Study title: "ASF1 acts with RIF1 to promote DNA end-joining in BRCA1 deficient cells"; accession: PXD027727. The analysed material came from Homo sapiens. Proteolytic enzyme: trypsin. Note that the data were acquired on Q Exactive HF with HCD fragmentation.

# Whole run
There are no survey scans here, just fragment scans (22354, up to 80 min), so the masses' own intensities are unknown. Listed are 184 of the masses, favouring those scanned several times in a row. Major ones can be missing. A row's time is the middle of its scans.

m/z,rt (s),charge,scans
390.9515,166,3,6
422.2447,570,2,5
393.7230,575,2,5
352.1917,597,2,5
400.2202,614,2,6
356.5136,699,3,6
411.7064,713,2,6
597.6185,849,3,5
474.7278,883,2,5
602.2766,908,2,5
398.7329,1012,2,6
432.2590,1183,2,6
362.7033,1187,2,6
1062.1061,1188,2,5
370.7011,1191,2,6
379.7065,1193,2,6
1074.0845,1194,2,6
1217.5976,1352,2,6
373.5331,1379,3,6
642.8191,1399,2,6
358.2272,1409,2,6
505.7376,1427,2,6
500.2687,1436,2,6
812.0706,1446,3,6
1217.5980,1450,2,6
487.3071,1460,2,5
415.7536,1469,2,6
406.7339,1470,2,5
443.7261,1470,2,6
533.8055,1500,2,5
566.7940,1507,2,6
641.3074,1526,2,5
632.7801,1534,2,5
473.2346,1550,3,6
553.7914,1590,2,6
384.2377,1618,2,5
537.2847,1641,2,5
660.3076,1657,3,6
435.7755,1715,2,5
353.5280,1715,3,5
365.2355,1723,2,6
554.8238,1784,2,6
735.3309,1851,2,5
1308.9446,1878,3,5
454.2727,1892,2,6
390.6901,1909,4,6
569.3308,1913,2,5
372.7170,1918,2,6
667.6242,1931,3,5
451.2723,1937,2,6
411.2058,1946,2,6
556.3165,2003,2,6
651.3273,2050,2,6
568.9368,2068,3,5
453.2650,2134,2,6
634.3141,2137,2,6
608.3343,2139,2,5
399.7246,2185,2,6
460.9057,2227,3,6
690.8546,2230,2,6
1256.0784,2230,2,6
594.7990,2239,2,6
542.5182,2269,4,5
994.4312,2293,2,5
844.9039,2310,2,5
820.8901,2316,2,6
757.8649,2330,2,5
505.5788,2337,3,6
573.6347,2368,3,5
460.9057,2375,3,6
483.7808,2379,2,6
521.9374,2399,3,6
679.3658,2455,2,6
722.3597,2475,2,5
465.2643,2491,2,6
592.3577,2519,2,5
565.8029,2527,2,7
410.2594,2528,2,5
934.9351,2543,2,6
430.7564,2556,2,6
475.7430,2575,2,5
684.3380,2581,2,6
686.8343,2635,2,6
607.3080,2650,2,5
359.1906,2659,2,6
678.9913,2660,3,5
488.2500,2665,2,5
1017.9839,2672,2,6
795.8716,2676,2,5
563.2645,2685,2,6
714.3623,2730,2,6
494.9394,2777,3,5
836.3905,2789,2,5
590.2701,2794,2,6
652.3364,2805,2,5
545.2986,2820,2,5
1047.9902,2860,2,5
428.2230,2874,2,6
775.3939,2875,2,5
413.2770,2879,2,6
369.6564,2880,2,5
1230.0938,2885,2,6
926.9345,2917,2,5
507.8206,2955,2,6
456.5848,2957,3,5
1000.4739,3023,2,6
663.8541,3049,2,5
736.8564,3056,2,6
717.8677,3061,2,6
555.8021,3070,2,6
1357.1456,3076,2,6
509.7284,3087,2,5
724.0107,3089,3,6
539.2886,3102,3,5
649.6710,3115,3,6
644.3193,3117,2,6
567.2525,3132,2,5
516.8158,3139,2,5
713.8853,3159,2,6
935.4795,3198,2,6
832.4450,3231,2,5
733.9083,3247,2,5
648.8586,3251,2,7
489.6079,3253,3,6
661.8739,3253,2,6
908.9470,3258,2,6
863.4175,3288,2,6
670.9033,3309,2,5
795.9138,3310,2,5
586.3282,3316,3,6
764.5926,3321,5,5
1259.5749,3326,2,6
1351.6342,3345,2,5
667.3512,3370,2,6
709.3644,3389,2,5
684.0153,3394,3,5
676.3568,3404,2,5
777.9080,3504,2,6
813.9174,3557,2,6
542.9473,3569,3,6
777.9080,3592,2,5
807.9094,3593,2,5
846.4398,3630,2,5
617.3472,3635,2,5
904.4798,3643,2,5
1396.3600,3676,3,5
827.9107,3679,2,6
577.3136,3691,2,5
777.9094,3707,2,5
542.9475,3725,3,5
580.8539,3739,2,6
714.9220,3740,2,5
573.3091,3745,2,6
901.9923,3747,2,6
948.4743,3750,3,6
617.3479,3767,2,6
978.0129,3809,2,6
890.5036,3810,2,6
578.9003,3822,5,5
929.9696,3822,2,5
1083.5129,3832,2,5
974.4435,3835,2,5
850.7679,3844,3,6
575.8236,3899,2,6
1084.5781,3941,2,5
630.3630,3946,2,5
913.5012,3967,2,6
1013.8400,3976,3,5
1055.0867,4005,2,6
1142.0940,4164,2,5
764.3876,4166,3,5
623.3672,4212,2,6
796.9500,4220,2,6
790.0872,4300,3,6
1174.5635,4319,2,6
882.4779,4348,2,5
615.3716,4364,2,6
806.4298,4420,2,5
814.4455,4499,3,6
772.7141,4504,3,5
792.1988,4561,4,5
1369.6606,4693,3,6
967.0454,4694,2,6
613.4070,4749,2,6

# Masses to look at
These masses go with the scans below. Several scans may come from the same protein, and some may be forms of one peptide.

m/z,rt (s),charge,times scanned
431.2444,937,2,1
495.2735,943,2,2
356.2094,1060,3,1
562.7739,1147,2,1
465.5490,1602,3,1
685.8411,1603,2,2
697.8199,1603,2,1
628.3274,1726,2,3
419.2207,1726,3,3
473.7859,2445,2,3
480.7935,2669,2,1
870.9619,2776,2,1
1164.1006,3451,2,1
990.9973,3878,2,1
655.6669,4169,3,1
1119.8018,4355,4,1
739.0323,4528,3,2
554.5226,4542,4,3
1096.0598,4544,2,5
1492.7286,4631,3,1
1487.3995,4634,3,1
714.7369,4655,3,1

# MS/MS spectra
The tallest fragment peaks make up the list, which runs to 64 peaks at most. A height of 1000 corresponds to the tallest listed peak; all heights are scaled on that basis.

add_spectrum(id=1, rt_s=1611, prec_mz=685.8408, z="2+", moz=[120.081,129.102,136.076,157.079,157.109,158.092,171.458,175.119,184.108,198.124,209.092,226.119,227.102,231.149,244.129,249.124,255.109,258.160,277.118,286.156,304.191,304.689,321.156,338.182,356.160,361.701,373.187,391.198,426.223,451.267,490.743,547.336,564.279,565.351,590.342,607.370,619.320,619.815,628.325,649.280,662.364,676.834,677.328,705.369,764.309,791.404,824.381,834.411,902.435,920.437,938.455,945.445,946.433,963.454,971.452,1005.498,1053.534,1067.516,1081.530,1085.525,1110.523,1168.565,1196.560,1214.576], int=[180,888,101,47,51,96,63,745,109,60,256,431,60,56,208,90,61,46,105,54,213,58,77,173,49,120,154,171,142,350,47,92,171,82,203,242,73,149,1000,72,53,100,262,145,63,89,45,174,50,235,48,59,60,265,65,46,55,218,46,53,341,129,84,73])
ID: DKFEEDRIYR
Probability correct: 0.99
Also possible: none in contention
What each peak is: 175.119 (y1) | 338.182 (y2) | 451.267 (y3) | 607.370 (y4) | 361.701 (y5 2+) | 426.223 (y6 2+) | 490.743 (y7 2+) | 564.279 (y8 2+) | 628.325 (y9 2+) | 244.129 (b2) | 391.198 (b3) | 649.280 (b5) | 764.309 (b6) | 1196.560 (b9) | 157.109 (y1-H2O) | 158.092 (y1-NH3) | 321.156 (y2-NH3) | 590.342 (y4-NH3) | 705.369 (y5-NH3) | 834.411 (y6-NH3) | 963.454 (y7-NH3) | 1110.523 (y8-NH3) | 619.320 (y9-H2O 2+) | 619.815 (y9-NH3 2+) | 226.119 (b2-H2O) | 227.102 (b2-NH3) | 373.187 (b3-H2O) | 1168.565 (a9) | 676.834 (precursor-H2O 2+) | 677.328 (precursor-NH3 2+) | 249.124 (FE-CO internal) | 277.118 (FE internal) | 120.081 (immonium F) | 136.076 (immonium Y)

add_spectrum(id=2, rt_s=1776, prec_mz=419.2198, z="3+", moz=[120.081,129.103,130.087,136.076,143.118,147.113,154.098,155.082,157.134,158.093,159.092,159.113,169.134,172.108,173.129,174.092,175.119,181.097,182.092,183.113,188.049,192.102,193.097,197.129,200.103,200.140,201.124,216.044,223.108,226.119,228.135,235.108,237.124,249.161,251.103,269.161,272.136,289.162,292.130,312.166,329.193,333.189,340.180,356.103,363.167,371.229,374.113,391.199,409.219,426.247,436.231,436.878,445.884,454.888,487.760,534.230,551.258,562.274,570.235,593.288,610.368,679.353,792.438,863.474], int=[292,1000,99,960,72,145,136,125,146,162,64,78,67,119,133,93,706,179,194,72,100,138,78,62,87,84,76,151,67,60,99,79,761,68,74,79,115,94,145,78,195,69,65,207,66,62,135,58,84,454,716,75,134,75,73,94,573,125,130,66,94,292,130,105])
ID: TYQAIKDFNR
Probability correct: 0.99
Also possible: none in contention
What each peak is: 175.119 (y1) | 289.162 (y2) | 436.231 (y3) | 551.258 (y4) | 679.353 (y5) | 340.180 (y5 2+) | 792.438 (y6) | 863.474 (y7) | 158.093 (y1-NH3) | 272.136 (y2-NH3) | 534.230 (y4-NH3) | 487.760 (y8-NH3 2+) | 237.124 (a2) | 172.108 (QA-CO internal) | 200.103 (QA internal) | 292.130 (YQ internal) | 363.167 (YQA internal) | 391.199 (KDF internal) | 120.081 (immonium F) | 136.076 (immonium Y)

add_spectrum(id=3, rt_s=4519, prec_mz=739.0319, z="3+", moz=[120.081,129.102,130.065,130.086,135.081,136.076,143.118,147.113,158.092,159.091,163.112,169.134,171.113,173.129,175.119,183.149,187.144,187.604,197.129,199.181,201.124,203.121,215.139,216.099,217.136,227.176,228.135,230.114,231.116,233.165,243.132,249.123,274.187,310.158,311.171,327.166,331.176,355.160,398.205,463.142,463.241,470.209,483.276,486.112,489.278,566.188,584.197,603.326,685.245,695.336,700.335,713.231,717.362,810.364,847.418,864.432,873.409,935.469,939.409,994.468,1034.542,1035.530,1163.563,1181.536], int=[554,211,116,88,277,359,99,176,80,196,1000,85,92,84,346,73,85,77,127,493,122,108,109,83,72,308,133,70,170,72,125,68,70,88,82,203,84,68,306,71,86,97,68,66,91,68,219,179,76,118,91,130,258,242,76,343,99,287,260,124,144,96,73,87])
ID: LLLEAMDELEVAFNNTNVR + an aluminium ion in place of three protons (+23.958 Da) (site open)
Probability correct: 0.90
Also possible: none in contention
What each peak is: 175.119 (y1) | 274.187 (y2) | 489.278 (y4) | 603.326 (y5) | 717.362 (y6) | 864.432 (y7) | 935.469 (y8) | 1034.542 (y9) | 227.176 (b2) | 695.336 (b6) | 810.364 (b7) | 939.409 (b8) | 1181.536 (b10) | 158.092 (y1-NH3) | 700.335 (y6-NH3) | 199.181 (a2) | 120.081 (immonium F)

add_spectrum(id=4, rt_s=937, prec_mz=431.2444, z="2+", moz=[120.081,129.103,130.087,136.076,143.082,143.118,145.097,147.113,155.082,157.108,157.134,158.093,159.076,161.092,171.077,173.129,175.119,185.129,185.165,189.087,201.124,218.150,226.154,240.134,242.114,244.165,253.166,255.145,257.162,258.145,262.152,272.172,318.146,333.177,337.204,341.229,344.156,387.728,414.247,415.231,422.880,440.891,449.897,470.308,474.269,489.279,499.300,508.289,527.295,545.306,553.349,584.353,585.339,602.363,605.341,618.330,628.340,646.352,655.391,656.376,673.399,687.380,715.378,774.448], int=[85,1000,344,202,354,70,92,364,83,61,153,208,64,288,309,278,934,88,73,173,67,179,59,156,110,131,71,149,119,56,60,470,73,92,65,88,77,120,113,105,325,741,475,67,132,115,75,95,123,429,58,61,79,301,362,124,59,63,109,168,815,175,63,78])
ID: STALRGEK
Probability correct: 0.99
Also possible: none in contention
What each peak is: 147.113 (y1) | 333.177 (y3) | 489.279 (y4) | 602.363 (y5) | 673.399 (y6) | 337.204 (y6 2+) | 774.448 (y7) | 387.728 (y7 2+) | 189.087 (b2) | 715.378 (b7) | 129.103 (y1-H2O) | 130.087 (y1-NH3) | 258.145 (y2-H2O) | 584.353 (y5-H2O) | 585.339 (y5-NH3) | 655.391 (y6-H2O) | 656.376 (y6-NH3) | 171.077 (b2-H2O) | 242.114 (b3-H2O) | 161.092 (a2) | 687.380 (a7) | 341.229 (ALR internal)

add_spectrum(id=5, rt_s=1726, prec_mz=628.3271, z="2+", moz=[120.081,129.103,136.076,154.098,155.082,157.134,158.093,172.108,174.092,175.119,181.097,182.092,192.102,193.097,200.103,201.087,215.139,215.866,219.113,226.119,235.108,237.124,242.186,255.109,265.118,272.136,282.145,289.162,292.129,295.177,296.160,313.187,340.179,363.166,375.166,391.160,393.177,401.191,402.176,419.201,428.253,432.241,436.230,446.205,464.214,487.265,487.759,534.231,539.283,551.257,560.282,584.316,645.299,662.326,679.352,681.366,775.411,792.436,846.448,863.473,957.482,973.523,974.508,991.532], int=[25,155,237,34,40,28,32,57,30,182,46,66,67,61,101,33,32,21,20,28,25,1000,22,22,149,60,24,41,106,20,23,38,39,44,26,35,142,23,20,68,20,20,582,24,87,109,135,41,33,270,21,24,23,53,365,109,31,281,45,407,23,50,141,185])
The same neutral mass as scan 2, in a different charge state. Recurring here: that scan's y1, y2, y3, y4, y5, y5 2+, y6 and y7.
ID: TYQAIKDFNR
Probability correct: 0.99
Also possible: none in contention
What each peak is: 175.119 (y1) | 289.162 (y2) | 436.230 (y3) | 551.257 (y4) | 679.352 (y5) | 340.179 (y5 2+) | 792.436 (y6) | 863.473 (y7) | 432.241 (y7 2+) | 991.532 (y8) | 265.118 (b2) | 393.177 (b3) | 464.214 (b4) | 158.093 (y1-NH3) | 272.136 (y2-NH3) | 419.201 (y3-NH3) | 534.231 (y4-NH3) | 662.326 (y5-NH3) | 775.411 (y6-NH3) | 846.448 (y7-NH3) | 973.523 (y8-H2O) | 974.508 (y8-NH3) | 487.265 (y8-H2O 2+) | 487.759 (y8-NH3 2+) | 375.166 (b3-H2O) | 446.205 (b4-H2O) | 237.124 (a2) | 172.108 (QA-CO internal) | 200.103 (QA internal) | 242.186 (IK internal) | 292.129 (YQ internal) | 313.187 (QAI internal) | 363.166 (YQA internal) | 428.253 (AIKD internal) | 120.081 (immonium F) | 136.076 (immonium Y)

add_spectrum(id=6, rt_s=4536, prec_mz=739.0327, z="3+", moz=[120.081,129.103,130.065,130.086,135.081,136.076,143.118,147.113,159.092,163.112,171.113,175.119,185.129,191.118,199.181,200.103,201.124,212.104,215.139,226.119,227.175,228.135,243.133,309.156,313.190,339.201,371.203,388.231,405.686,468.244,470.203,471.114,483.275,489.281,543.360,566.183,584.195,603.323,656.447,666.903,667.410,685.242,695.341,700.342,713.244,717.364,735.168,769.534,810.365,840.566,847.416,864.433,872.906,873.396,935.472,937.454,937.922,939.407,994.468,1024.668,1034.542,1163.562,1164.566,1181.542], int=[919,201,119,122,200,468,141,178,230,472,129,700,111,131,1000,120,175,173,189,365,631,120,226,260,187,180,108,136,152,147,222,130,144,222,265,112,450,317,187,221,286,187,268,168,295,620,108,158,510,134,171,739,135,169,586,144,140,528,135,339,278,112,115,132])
Same precursor as scan 3 and at about the same time. Recurring here: scan 3's b10, y1, y4, y5, y6, y7, y8 and y9.
ID: LLLEAMDELEVAFNNTNVR with an aluminium ion in place of three protons (+23.958 Da) (unlocalised)
Probability correct: 0.90
Also possible: none in contention
What each peak is: 175.119 (y1) | 388.231 (y3) | 489.281 (y4) | 603.323 (y5) | 717.364 (y6) | 864.433 (y7) | 935.472 (y8) | 468.244 (y8 2+) | 1034.542 (y9) | 227.175 (b2) | 695.341 (b6) | 810.365 (b7) | 939.407 (b8) | 1181.542 (b10) | 371.203 (y3-NH3) | 700.342 (y6-NH3) | 847.416 (y7-NH3) | 199.181 (a2) | 143.118 (VA-CO internal) | 171.113 (VA internal) | 215.139 (EL-CO internal) | 243.133 (EL internal) | 471.114 (E[Cation:Al]AMD internal) | 120.081 (immonium F)

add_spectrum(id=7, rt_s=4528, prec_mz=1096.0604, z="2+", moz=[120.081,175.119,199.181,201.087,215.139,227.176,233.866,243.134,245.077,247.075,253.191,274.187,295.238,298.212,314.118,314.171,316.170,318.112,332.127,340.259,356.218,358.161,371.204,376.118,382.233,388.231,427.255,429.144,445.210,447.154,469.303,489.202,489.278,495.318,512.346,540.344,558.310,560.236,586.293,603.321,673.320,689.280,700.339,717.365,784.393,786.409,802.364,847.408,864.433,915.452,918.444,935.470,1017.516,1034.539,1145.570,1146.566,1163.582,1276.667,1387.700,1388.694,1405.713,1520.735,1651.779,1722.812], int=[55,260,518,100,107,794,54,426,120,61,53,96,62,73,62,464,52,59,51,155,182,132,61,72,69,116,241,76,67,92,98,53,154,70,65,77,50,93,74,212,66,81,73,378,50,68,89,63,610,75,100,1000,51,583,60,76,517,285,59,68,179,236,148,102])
Against scan 3, the neutral mass is about 23.97 Da lighter. Recurring here: scan 3's y1, y2, y4, y5, y6, y7, y8 and y9. Moved by the same mass: scan 3's b7 to 786.409, b8 to 915.452.
ID: LLLEAMDELEVAFNNTNVR
Probability correct: 0.99
Also possible: none in contention
What each peak is: 175.119 (y1) | 274.187 (y2) | 388.231 (y3) | 489.278 (y4) | 603.321 (y5) | 717.365 (y6) | 864.433 (y7) | 935.470 (y8) | 1034.539 (y9) | 1163.582 (y10) | 1276.667 (y11) | 1405.713 (y12) | 1520.735 (y13) | 1651.779 (y14) | 1722.812 (y15) | 227.176 (b2) | 340.259 (b3) | 469.303 (b4) | 540.344 (b5) | 786.409 (b7) | 915.452 (b8) | 371.204 (y3-NH3) | 586.293 (y5-NH3) | 700.339 (y6-NH3) | 847.408 (y7-NH3) | 918.444 (y8-NH3) | 1017.516 (y9-NH3) | 1145.570 (y10-H2O) | 1387.700 (y12-H2O) | 1388.694 (y12-NH3) | 199.181 (a2) | 512.346 (a5) | 201.087 (EA internal) | 215.139 (LE-CO internal) | 243.134 (LE internal) | 245.077 (DE internal) | 247.075 (MD internal) | 314.118 (EAM-H2O internal) | 314.171 (LEA internal) | 318.112 (AMD internal) | 332.127 (EAM internal) | 356.218 (LLE internal) | 358.161 (DEL internal) | 376.118 (MDE internal) | 427.255 (LLEA internal) | 445.210 (LEAM internal) | 447.154 (EAMD internal) | 489.202 (MDEL internal) | 120.081 (immonium F) | 1146.566 (y10-H2O isotope)

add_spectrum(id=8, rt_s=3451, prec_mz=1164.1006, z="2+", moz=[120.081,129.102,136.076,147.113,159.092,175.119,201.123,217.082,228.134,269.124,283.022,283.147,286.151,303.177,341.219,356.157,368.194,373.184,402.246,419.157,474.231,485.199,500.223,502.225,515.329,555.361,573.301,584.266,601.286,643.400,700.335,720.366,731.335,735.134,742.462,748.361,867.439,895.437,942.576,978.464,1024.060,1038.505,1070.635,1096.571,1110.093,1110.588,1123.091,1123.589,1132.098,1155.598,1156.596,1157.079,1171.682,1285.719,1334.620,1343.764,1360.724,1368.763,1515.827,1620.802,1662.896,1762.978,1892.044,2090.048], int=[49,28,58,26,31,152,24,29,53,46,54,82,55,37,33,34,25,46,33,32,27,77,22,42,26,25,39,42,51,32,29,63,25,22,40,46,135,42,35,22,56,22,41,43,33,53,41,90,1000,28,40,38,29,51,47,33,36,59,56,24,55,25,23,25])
ID: SEREVFFM[Oxidation]NTQSIVQLVQR
Probability correct: 0.99
Also possible: none in contention
What each peak is: 175.119 (y1) | 303.177 (y2) | 402.246 (y3) | 515.329 (y4) | 742.462 (y6) | 942.576 (y8) | 1070.635 (y9) | 1171.682 (y10) | 1285.719 (y11) | 217.082 (b2) | 373.184 (b3) | 502.225 (b4) | 601.286 (b5) | 748.361 (b6) | 895.437 (b7) | 286.151 (y2-NH3) | 1368.763 (y12-CH4SO) | 1515.827 (y13-CH4SO) | 1662.896 (y14-CH4SO) | 356.157 (b3-NH3) | 485.199 (b4-NH3) | 584.266 (b5-NH3) | 731.335 (b6-NH3) | 978.464 (b8-CH4SO) | 1620.802 (b14-CH4SO) | 474.231 (a4) | 573.301 (a5) | 720.366 (a6) | 867.439 (a7) | 1132.098 (precursor-CH4SO 2+) | 341.219 (IVQ internal) | 120.081 (immonium F)

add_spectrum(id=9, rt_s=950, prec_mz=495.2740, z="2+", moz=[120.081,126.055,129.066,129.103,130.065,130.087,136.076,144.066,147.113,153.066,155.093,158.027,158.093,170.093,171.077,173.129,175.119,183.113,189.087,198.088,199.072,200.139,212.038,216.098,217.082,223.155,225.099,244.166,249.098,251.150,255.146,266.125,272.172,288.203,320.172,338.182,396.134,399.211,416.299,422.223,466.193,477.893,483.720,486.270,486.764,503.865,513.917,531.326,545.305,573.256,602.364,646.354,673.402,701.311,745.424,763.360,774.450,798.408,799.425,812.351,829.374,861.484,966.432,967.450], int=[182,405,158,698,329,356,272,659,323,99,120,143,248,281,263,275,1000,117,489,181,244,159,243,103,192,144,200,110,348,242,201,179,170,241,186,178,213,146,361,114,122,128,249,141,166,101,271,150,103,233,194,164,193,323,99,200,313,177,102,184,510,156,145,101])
Against scan 4, this peptide measures about 128.06 Da heavier. Recurring here: scan 4's y1, y5, y6 and y7.
ID: QSTALRGEK
Probability correct: 0.99
Also possible: none in contention
What each peak is: 147.113 (y1) | 602.364 (y5) | 673.402 (y6) | 774.450 (y7) | 861.484 (y8) | 216.098 (b2) | 422.223 (b8 2+) | 129.103 (y1-H2O) | 130.087 (y1-NH3) | 198.088 (b2-H2O) | 199.072 (b2-NH3) | 486.270 (precursor-H2O 2+) | 486.764 (precursor-NH3 2+)

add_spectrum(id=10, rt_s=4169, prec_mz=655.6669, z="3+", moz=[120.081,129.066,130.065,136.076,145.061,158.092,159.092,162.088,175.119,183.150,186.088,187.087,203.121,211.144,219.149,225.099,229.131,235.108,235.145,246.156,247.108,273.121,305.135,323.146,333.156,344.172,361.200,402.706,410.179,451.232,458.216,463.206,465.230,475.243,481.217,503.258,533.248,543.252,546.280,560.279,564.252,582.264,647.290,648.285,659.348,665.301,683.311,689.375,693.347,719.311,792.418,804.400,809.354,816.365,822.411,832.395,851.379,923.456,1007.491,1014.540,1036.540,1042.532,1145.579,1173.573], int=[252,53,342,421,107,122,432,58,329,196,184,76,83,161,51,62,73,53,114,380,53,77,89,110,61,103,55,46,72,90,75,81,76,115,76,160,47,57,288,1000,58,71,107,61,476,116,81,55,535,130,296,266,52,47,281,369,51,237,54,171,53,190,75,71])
ID: DFNREGLPLMVFANWR
Probability correct: 0.99
Also possible: none in contention
What each peak is: 175.119 (y1) | 361.200 (y2) | 475.243 (y3) | 546.280 (y4) | 693.347 (y5) | 792.418 (y6) | 923.456 (y7) | 1036.540 (y8) | 533.248 (b4) | 719.311 (b6) | 832.395 (b7) | 465.230 (b8 2+) | 1042.532 (b9) | 1173.573 (b10) | 158.092 (y1-NH3) | 344.172 (y2-NH3) | 458.216 (y3-NH3) | 235.108 (a2) | 804.400 (a7) | 1014.540 (a9) | 1145.579 (a10) | 333.156 (FAN internal) | 120.081 (immonium F) | 159.092 (immonium W)
Apparently also in the isolation window: NAHSATTWSGQYVGGAEAR [z=3] - 186.088 (b2) | 246.156 (y2) | 323.146 (b3) | 410.179 (b4) | 481.217 (b5) | 503.258 (y5) | 560.279 (y6) | 582.264 (b6) | 659.348 (y7) | 683.311 (b7) | 822.411 (y8) | 1007.491 (y10)

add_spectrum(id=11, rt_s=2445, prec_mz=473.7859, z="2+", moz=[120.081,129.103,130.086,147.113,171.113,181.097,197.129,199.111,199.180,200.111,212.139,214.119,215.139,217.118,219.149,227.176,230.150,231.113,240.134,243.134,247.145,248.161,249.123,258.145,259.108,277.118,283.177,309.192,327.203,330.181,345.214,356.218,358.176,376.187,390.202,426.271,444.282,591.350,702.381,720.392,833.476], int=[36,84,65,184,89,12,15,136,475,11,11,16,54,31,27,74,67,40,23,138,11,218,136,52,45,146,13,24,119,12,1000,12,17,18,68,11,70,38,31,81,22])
ID: IIEFVPTK
Probability correct: 0.99
Also possible: none in contention
What each peak is: 147.113 (y1) | 248.161 (y2) | 345.214 (y3) | 444.282 (y4) | 591.350 (y5) | 720.392 (y6) | 833.476 (y7) | 227.176 (b2) | 356.218 (b3) | 129.103 (y1-H2O) | 130.086 (y1-NH3) | 230.150 (y2-H2O) | 327.203 (y3-H2O) | 426.271 (y4-H2O) | 702.381 (y6-H2O) | 199.180 (a2) | 197.129 (VP internal) | 215.139 (IE-CO internal) | 219.149 (FV-CO internal) | 243.134 (IE internal) | 247.145 (FV internal) | 249.123 (EF-CO internal) | 259.108 (EF-H2O internal) | 277.118 (EF internal) | 358.176 (EFV-H2O internal) | 376.187 (EFV internal) | 390.202 (IEF internal) | 120.081 (immonium F)

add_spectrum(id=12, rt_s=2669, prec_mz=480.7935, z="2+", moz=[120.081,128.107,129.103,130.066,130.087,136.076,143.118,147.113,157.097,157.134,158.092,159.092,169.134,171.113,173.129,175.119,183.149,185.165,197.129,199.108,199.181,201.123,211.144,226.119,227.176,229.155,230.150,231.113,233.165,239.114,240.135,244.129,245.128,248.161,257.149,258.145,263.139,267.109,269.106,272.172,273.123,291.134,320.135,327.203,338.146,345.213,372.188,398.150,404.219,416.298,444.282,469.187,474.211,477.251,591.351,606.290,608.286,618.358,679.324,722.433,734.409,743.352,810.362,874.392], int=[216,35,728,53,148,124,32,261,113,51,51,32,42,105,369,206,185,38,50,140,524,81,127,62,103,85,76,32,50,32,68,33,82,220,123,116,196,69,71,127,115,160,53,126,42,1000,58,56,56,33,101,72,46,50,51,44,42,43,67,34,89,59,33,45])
Against scan 11, the neutral mass is about 14.02 Da heavier. The peaks in common include scan 11's b2, y1, y2, y3, y4 and y5. Moved by the same mass: that scan's y6 to 734.409.
ID: IIE[Methyl]FVPTK
Probability correct: 0.90
Also possible: none in contention
What each peak is: 147.113 (y1) | 248.161 (y2) | 345.213 (y3) | 444.282 (y4) | 591.351 (y5) | 734.409 (y6) | 227.176 (b2) | 129.103 (y1-H2O) | 130.087 (y1-NH3) | 230.150 (y2-H2O) | 327.203 (y3-H2O) | 199.181 (a2) | 404.219 (IE[Methyl]F internal) | 120.081 (immonium F)

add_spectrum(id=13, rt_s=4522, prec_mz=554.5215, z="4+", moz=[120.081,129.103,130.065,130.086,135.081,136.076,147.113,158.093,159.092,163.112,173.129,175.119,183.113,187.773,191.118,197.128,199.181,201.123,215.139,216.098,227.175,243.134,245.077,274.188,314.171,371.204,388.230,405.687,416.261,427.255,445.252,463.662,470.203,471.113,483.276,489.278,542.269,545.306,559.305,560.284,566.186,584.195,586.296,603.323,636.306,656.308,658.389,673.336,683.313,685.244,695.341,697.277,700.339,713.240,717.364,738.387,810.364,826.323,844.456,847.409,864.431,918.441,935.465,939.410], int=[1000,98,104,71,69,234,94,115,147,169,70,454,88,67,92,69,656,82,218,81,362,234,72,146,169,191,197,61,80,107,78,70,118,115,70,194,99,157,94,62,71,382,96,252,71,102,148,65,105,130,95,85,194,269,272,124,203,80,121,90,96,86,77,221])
The same neutral mass as scan 3, in a different charge state and at about the same time. The peaks in common include scan 3's b8, y1, y2, y4, y5, y6, y7 and y8.
ID: LLLEAMDELEVAFNNTNVR plus an aluminium ion in place of three protons (+23.958 Da), site not determined
Probability correct: 0.90
Also possible: none in contention
What each peak is: 175.119 (y1) | 274.188 (y2) | 388.230 (y3) | 489.278 (y4) | 603.323 (y5) | 717.364 (y6) | 864.431 (y7) | 935.465 (y8) | 227.175 (b2) | 695.341 (b6) | 810.364 (b7) | 939.410 (b8) | 158.093 (y1-NH3) | 371.204 (y3-NH3) | 586.296 (y5-NH3) | 700.339 (y6-NH3) | 847.409 (y7-NH3) | 918.441 (y8-NH3) | 199.181 (a2) | 215.139 (EL-CO internal) | 216.098 (NT internal) | 243.134 (EL internal) | 245.077 (DE internal) | 471.113 (E[Cation:Al]AMD internal) | 120.081 (immonium F)

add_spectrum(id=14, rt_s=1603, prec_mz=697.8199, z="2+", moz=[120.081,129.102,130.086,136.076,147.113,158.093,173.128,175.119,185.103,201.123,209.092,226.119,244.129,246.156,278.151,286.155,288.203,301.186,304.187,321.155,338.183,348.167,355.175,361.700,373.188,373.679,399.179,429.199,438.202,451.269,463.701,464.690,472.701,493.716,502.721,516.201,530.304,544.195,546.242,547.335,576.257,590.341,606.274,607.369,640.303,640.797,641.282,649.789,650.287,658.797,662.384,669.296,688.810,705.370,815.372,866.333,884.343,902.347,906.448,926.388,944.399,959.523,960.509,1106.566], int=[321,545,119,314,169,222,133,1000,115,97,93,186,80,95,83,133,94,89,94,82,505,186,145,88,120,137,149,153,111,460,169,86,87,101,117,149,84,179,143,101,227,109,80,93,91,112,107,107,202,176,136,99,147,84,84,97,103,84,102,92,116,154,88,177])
Relative to scan 1, the neutral mass is about 23.96 Da heavier. The peaks in common include that scan's b2, y1, y2, y3, y4 and y5 2+. Moved by the same mass, divided by the ion's charge: scan 1's y7 2+ to 502.721, y8 2+ to 576.257, y9 2+ to 640.303.
ID: DKFEEDRIYR with an aluminium ion in place of three protons (+23.958 Da); the site is not settled
Probability correct: 0.90
Also possible: none in contention
What each peak is: 175.119 (y1) | 338.183 (y2) | 451.269 (y3) | 607.369 (y4) | 361.700 (y5 2+) | 502.721 (y7 2+) | 576.257 (y8 2+) | 640.303 (y9 2+) | 244.129 (b2) | 544.195 (b4) | 158.093 (y1-NH3) | 321.155 (y2-NH3) | 590.341 (y4-NH3) | 705.370 (y5-NH3) | 493.716 (y7-H2O 2+) | 226.119 (b2-H2O) | 373.188 (b3-H2O) | 516.201 (a4) | 688.810 (precursor-H2O 2+) | 120.081 (immonium F) | 136.076 (immonium Y)

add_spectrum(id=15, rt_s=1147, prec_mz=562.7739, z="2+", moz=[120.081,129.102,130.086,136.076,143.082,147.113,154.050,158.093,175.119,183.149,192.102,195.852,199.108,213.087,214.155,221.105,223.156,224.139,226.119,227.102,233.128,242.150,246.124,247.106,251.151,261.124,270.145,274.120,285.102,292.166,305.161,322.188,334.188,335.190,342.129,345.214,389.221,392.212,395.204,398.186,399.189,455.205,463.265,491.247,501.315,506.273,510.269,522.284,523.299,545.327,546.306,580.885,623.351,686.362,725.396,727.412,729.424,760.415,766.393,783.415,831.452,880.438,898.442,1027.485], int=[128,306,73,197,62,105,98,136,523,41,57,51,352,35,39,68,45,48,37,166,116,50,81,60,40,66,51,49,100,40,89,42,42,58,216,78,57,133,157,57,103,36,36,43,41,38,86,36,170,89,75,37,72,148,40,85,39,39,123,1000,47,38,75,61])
ID: PEDPYKGYR
Probability correct: 0.99
Also possible: none in contention
What each peak is: 175.119 (y1) | 395.204 (y3) | 523.299 (y4) | 686.362 (y5) | 783.415 (y6) | 392.212 (y6 2+) | 898.442 (y7) | 1027.485 (y8) | 227.102 (b2) | 342.129 (b3) | 158.093 (y1-NH3) | 506.273 (y4-NH3) | 766.393 (y6-NH3) | 880.438 (y7-H2O) | 199.108 (a2) | 213.087 (DP internal) | 233.128 (PY-CO internal) | 261.124 (PY internal) | 292.166 (YK internal) | 389.221 (PYK internal) | 136.076 (immonium Y)

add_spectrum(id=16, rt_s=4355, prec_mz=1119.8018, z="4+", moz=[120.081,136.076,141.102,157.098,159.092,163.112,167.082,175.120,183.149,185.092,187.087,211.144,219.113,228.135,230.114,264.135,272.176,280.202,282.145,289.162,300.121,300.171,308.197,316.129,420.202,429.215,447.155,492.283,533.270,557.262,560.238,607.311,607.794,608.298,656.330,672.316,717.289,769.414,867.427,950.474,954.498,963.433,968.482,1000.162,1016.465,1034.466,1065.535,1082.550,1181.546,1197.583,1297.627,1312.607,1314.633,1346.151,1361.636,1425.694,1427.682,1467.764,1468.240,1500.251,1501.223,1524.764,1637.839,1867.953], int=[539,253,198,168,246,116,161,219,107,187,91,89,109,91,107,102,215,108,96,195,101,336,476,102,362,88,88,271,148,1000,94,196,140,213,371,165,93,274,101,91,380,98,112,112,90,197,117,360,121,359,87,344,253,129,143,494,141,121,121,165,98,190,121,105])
ID: LWESMSTQAFLPSPPLPSDM[Oxidation]LTYTELVLDDQGQLVHMNR
Probability correct: 0.99
Also possible: none in contention
What each peak is: 175.120 (y1) | 289.162 (y2) | 420.202 (y3) | 557.262 (y4) | 656.330 (y5) | 769.414 (y6) | 954.498 (y8) | 1082.550 (y9) | 1197.583 (y10) | 1312.607 (y11) | 1425.694 (y12) | 1524.764 (y13) | 1637.839 (y14) | 1867.953 (y16) | 1297.627 (y22 2+) | 1346.151 (y23 2+) | 1000.162 (y26 3+) | 300.171 (b2) | 429.215 (b3) | 963.433 (b8) | 1034.466 (b9) | 1181.546 (b10) | 1065.535 (y9-NH3) | 533.270 (y9-NH3 2+) | 1016.465 (b9-H2O) | 272.176 (a2) | 157.098 (PS-CO internal) | 167.082 (PS-H2O internal) | 183.149 (LP-CO internal) | 185.092 (PS internal) | 211.144 (LP internal) | 219.113 (AF internal) | 230.114 (TQ internal) | 264.135 (PSP-H2O internal) | 282.145 (PSP internal) | 300.121 (PSD internal) | 308.197 (PPL internal) | 316.129 (WE internal) | 447.155 (PSDM[Oxidation] internal) | 492.283 (PSPPL internal) | 560.238 (PSDM[Oxidation]L internal) | 607.311 (PPLPSD internal) | 120.081 (immonium F) | 136.076 (immonium Y) | 159.092 (immonium W)

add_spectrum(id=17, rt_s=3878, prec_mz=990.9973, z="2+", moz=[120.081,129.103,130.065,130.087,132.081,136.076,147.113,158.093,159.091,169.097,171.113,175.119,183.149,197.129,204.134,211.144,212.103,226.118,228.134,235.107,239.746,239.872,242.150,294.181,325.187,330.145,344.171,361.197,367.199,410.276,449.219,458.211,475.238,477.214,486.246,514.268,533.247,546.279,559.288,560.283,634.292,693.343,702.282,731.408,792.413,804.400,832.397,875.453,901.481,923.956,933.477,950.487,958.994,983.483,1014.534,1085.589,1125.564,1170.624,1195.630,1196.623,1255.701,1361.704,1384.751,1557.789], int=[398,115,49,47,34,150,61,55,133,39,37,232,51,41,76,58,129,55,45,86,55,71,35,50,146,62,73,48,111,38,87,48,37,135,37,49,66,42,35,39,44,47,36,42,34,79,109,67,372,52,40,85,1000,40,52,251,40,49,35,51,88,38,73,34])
Compared with scan 10, the neutral mass is about 16.00 Da heavier. Shared peaks include that scan's b4, b7, y1, y2, y3, y4, y5 and y6.
ID: DFNREGLPLM[Oxidation]VFANWR
Probability correct: 0.99
Also possible: none in contention
What each peak is: 175.119 (y1) | 361.197 (y2) | 475.238 (y3) | 546.279 (y4) | 693.343 (y5) | 792.413 (y6) | 933.477 (y15 2+) | 533.247 (b4) | 832.397 (b7) | 158.093 (y1-NH3) | 344.171 (y2-NH3) | 458.211 (y3-NH3) | 875.453 (y7-CH4SO) | 1085.589 (y9-CH4SO) | 1255.701 (y11-CH4SO) | 901.481 (y15-CH4SO 2+) | 702.282 (b6-NH3) | 1125.564 (b10-CH4SO) | 235.107 (a2) | 804.400 (a7) | 958.994 (precursor-CH4SO 2+) | 120.081 (immonium F) | 159.091 (immonium W)

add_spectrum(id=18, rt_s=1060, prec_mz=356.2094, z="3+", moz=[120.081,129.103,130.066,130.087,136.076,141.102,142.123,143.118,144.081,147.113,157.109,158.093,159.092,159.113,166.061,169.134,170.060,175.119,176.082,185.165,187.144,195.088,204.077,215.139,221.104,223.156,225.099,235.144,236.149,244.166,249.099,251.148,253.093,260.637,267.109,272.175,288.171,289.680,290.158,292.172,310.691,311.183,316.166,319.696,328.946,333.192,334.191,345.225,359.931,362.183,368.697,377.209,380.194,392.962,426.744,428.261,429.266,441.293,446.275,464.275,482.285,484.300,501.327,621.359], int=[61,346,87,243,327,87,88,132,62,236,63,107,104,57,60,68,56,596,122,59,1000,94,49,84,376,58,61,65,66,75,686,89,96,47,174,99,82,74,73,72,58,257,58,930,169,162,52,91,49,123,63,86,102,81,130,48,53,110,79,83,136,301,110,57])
ID: TLVDHGIRR
Probability correct: 0.99
Also possible: none in contention
What each peak is: 175.119 (y1) | 501.327 (y4) | 319.696 (y5 2+) | 377.209 (y6 2+) | 426.744 (y7 2+) | 215.139 (b2) | 157.109 (y1-H2O) | 158.093 (y1-NH3) | 484.300 (y4-NH3) | 621.359 (y5-NH3) | 311.183 (y5-NH3 2+) | 187.144 (a2) | 464.275 (HGIR internal)

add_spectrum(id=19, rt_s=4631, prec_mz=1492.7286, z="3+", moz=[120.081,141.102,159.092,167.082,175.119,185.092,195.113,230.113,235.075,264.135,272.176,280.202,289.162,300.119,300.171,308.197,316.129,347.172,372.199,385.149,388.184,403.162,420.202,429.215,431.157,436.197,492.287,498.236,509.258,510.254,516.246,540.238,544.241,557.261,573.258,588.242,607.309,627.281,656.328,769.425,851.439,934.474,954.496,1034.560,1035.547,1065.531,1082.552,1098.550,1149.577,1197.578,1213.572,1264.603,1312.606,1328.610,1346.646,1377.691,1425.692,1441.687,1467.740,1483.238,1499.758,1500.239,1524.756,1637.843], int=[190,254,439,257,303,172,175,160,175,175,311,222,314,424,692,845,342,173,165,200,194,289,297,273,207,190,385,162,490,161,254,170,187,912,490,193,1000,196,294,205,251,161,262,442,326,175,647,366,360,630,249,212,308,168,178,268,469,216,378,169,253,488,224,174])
Same neutral mass as scan 16, at another charge, but 5 min later. The peaks in common include that scan's y5, y8, y9, y10, y11, y12, y13 and y14.
ID: LWESMSTQAFLPSPPLPSDM[Oxidation]LTYTELVLDDQGQLVHMNR
Probability correct: 0.80
Also possible: LWESM[Oxidation]STQAFLPSPPLPSDMLTYTELVLDDQGQLVHMNR [0.10]
What each peak is, assuming the first: 175.119 (y1) | 289.162 (y2) | 420.202 (y3) | 557.261 (y4) | 656.328 (y5) | 954.496 (y8) | 1082.552 (y9) | 1197.578 (y10) | 1312.606 (y11) | 1425.692 (y12) | 1524.756 (y13) | 1637.843 (y14) | 934.474 (y16 2+) | 300.171 (b2) | 429.215 (b3) | 516.246 (b4) | 540.238 (y4-NH3) | 1065.531 (y9-NH3) | 498.236 (b4-H2O) | 272.176 (a2) | 167.082 (PS-H2O internal) | 185.092 (PS internal) | 195.113 (PP internal) | 230.113 (TQ internal) | 300.119 (PSD internal) | 308.197 (PPL internal) | 316.129 (WE internal) | 347.172 (QAF internal) | 385.149 (WES-H2O internal) | 388.184 (STQA internal) | 403.162 (WES internal) | 510.254 (PLPSD internal) | 607.309 (PPLPSD internal) | 120.081 (immonium F) | 159.092 (immonium W)

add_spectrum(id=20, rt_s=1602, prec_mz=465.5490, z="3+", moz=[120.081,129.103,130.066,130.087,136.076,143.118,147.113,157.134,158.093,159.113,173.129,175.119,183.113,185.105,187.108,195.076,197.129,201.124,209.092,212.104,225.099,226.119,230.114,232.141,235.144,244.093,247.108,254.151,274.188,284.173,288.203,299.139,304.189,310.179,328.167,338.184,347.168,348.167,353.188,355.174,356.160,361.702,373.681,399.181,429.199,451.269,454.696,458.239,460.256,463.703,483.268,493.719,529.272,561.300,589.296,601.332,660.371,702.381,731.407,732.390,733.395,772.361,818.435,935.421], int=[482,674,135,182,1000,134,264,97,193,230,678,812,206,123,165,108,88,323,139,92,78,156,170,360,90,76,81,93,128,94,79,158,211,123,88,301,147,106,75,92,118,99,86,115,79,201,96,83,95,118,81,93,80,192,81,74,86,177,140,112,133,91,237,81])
Same neutral mass as scan 14, in a different charge state and at about the same time. A modification may sit on another residue here, which would move the fragments between the two sites. The peaks in common include that scan's y1, y2, y3 and y5 2+.
ID: DKFEEDRIYR + an aluminium ion in place of three protons (+23.958 Da) (site open)
Probability correct: 0.85
Also possible: none in contention
What each peak is: 175.119 (y1) | 338.184 (y2) | 451.269 (y3) | 304.189 (y4 2+) | 361.702 (y5 2+) | 158.093 (y1-NH3) | 353.188 (y5-NH3 2+) | 429.199 (y6-H2O 2+) | 493.719 (y7-H2O 2+) | 226.119 (b2-H2O) | 120.081 (immonium F) | 136.076 (immonium Y)

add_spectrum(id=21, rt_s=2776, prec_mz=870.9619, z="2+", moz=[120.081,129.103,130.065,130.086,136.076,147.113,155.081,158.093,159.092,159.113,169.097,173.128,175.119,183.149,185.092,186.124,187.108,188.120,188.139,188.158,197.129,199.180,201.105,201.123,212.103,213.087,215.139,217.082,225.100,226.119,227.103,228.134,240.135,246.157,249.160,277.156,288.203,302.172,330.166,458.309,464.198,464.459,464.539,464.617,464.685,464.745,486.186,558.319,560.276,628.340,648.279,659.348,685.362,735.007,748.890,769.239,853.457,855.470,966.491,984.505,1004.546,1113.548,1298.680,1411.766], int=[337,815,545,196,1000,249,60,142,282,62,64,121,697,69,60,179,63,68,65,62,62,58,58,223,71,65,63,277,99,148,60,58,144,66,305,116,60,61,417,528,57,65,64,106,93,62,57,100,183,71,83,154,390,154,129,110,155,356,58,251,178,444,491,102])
ID: TDIIGKEEGIGPENLR
Probability correct: 0.99
Also possible: none in contention
What each peak is: 175.119 (y1) | 288.203 (y2) | 628.340 (y5) | 685.362 (y6) | 855.470 (y8) | 984.505 (y9) | 1113.548 (y10) | 1298.680 (y12) | 1411.766 (y13) | 217.082 (b2) | 330.166 (b3) | 158.093 (y1-NH3) | 966.491 (y9-H2O) | 302.172 (a3) | 228.134 (GIG internal)

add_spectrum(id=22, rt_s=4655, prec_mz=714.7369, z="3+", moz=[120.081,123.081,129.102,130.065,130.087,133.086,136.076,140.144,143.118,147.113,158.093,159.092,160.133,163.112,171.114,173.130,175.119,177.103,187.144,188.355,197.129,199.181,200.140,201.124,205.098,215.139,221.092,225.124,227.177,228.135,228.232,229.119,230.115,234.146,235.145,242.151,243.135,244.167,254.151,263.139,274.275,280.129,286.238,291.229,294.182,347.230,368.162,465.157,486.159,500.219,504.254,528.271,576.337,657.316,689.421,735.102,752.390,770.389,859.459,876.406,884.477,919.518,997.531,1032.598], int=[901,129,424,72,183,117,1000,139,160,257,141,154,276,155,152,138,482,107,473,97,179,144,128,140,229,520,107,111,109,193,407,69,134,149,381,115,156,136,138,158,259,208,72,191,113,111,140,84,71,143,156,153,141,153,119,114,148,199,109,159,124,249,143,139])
ID: PTLTDELLNILTELTQLSK
Probability correct: 0.99
Also possible: none in contention
What each peak is: 147.113 (y1) | 234.146 (y2) | 347.230 (y3) | 576.337 (y5) | 689.421 (y6) | 919.518 (y8) | 1032.598 (y9) | 528.271 (b5) | 657.316 (b6) | 770.389 (b7) | 997.531 (b9) | 129.102 (y1-H2O) | 130.087 (y1-NH3) | 294.182 (b3-H2O) | 752.390 (b7-H2O) | 171.114 (a2)

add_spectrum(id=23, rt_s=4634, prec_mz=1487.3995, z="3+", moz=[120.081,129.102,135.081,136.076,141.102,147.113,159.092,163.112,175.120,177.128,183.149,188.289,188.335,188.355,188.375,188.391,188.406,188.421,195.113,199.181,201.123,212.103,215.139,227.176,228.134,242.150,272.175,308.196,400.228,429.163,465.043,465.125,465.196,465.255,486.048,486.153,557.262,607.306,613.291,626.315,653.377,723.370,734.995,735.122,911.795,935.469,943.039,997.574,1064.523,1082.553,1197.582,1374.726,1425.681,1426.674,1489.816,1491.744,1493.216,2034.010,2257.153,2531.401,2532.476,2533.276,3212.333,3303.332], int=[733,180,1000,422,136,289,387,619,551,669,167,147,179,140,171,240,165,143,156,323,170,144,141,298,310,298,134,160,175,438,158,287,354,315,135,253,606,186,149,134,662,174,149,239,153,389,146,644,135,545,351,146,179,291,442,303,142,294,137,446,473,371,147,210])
Against scan 16, this peptide measures about 16.00 Da lighter. Shared peaks include scan 16's y1, y4, y9, y10 and y12.
ID: LWESMSTQAFLPSPPLPSDMLTYTELVLDDQGQLVHMNR
Probability correct: 0.60
Also possible: none in contention
What each peak is: 175.120 (y1) | 557.262 (y4) | 1082.553 (y9) | 1197.582 (y10) | 1425.681 (y12) | 1491.744 (y26 2+) | 272.175 (a2) | 308.196 (PPL internal) | 607.306 (PPLPSD internal) | 120.081 (immonium F) | 136.076 (immonium Y) | 159.092 (immonium W) | 1426.674 (y12 isotope)

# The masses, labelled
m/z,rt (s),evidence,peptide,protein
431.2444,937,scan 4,STALRGEK,ACACA
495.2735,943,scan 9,QSTALRGEK,ACACA
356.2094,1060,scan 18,TLVDHGIRR,ACACA
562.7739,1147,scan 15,PEDPYKGYR,ACACA
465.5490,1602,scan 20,DKFEEDRIYR with an aluminium ion in place of three protons (+23.958 Da); the site is not settled,ACACA
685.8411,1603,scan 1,DKFEEDRIYR,ACACA
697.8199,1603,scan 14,"DKFEEDRIYR and an aluminium ion in place of three protons (+23.958 Da), position not fixed by the fragments",ACACA
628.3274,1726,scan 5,TYQAIKDFNR,ACACA
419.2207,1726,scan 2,TYQAIKDFNR,ACACA
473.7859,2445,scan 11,IIEFVPTK,ACACA
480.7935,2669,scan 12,IIE[Methyl]FVPTK,ACACA
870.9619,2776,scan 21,TDIIGKEEGIGPENLR,ACACA
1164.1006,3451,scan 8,SEREVFFM[Oxidation]NTQSIVQLVQR,ACACA
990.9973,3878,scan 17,DFNREGLPLM[Oxidation]VFANWR,ACACA
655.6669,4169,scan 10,DFNREGLPLMVFANWR,ACACA
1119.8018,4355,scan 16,LWESMSTQAFLPSPPLPSDM[Oxidation]LTYTELVLDDQGQLVHMNR,ACACA
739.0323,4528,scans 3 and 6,"LLLEAMDELEVAFNNTNVR, carrying an aluminium ion in place of three protons (+23.958 Da) at an undetermined site",ACACA
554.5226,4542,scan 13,"LLLEAMDELEVAFNNTNVR plus an aluminium ion in place of three protons (+23.958 Da), site not determined",ACACA
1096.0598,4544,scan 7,LLLEAMDELEVAFNNTNVR,ACACA
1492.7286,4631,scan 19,LWESMSTQAFLPSPPLPSDM[Oxidation]LTYTELVLDDQGQLVHMNR (site uncertain),ACACA
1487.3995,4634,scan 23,LWESMSTQAFLPSPPLPSDMLTYTELVLDDQGQLVHMNR (uncertain),"ACACA, if the peptide is right"
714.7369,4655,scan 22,PTLTDELLNILTELTQLSK,ACACA

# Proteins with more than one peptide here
- Scans 1, 2, 3, 4, 5, 6, 7, 8, 9, 10, 11, 12, 13, 14, 15, 16, 17, 18, 19, 20, 21 and 22: 13 peptides of Acetyl-CoA carboxylase 1 (ACACA, Q13085). These scans cover residues 840-848, 956-974, 1053-1071, 1318-1326, 1362-1371, 1449-1467, 1612-1650, 1741-1749, 1783-1798, 1922-1929 and 2026-2047 of its 2346 residues. Scan 23 may belong here too.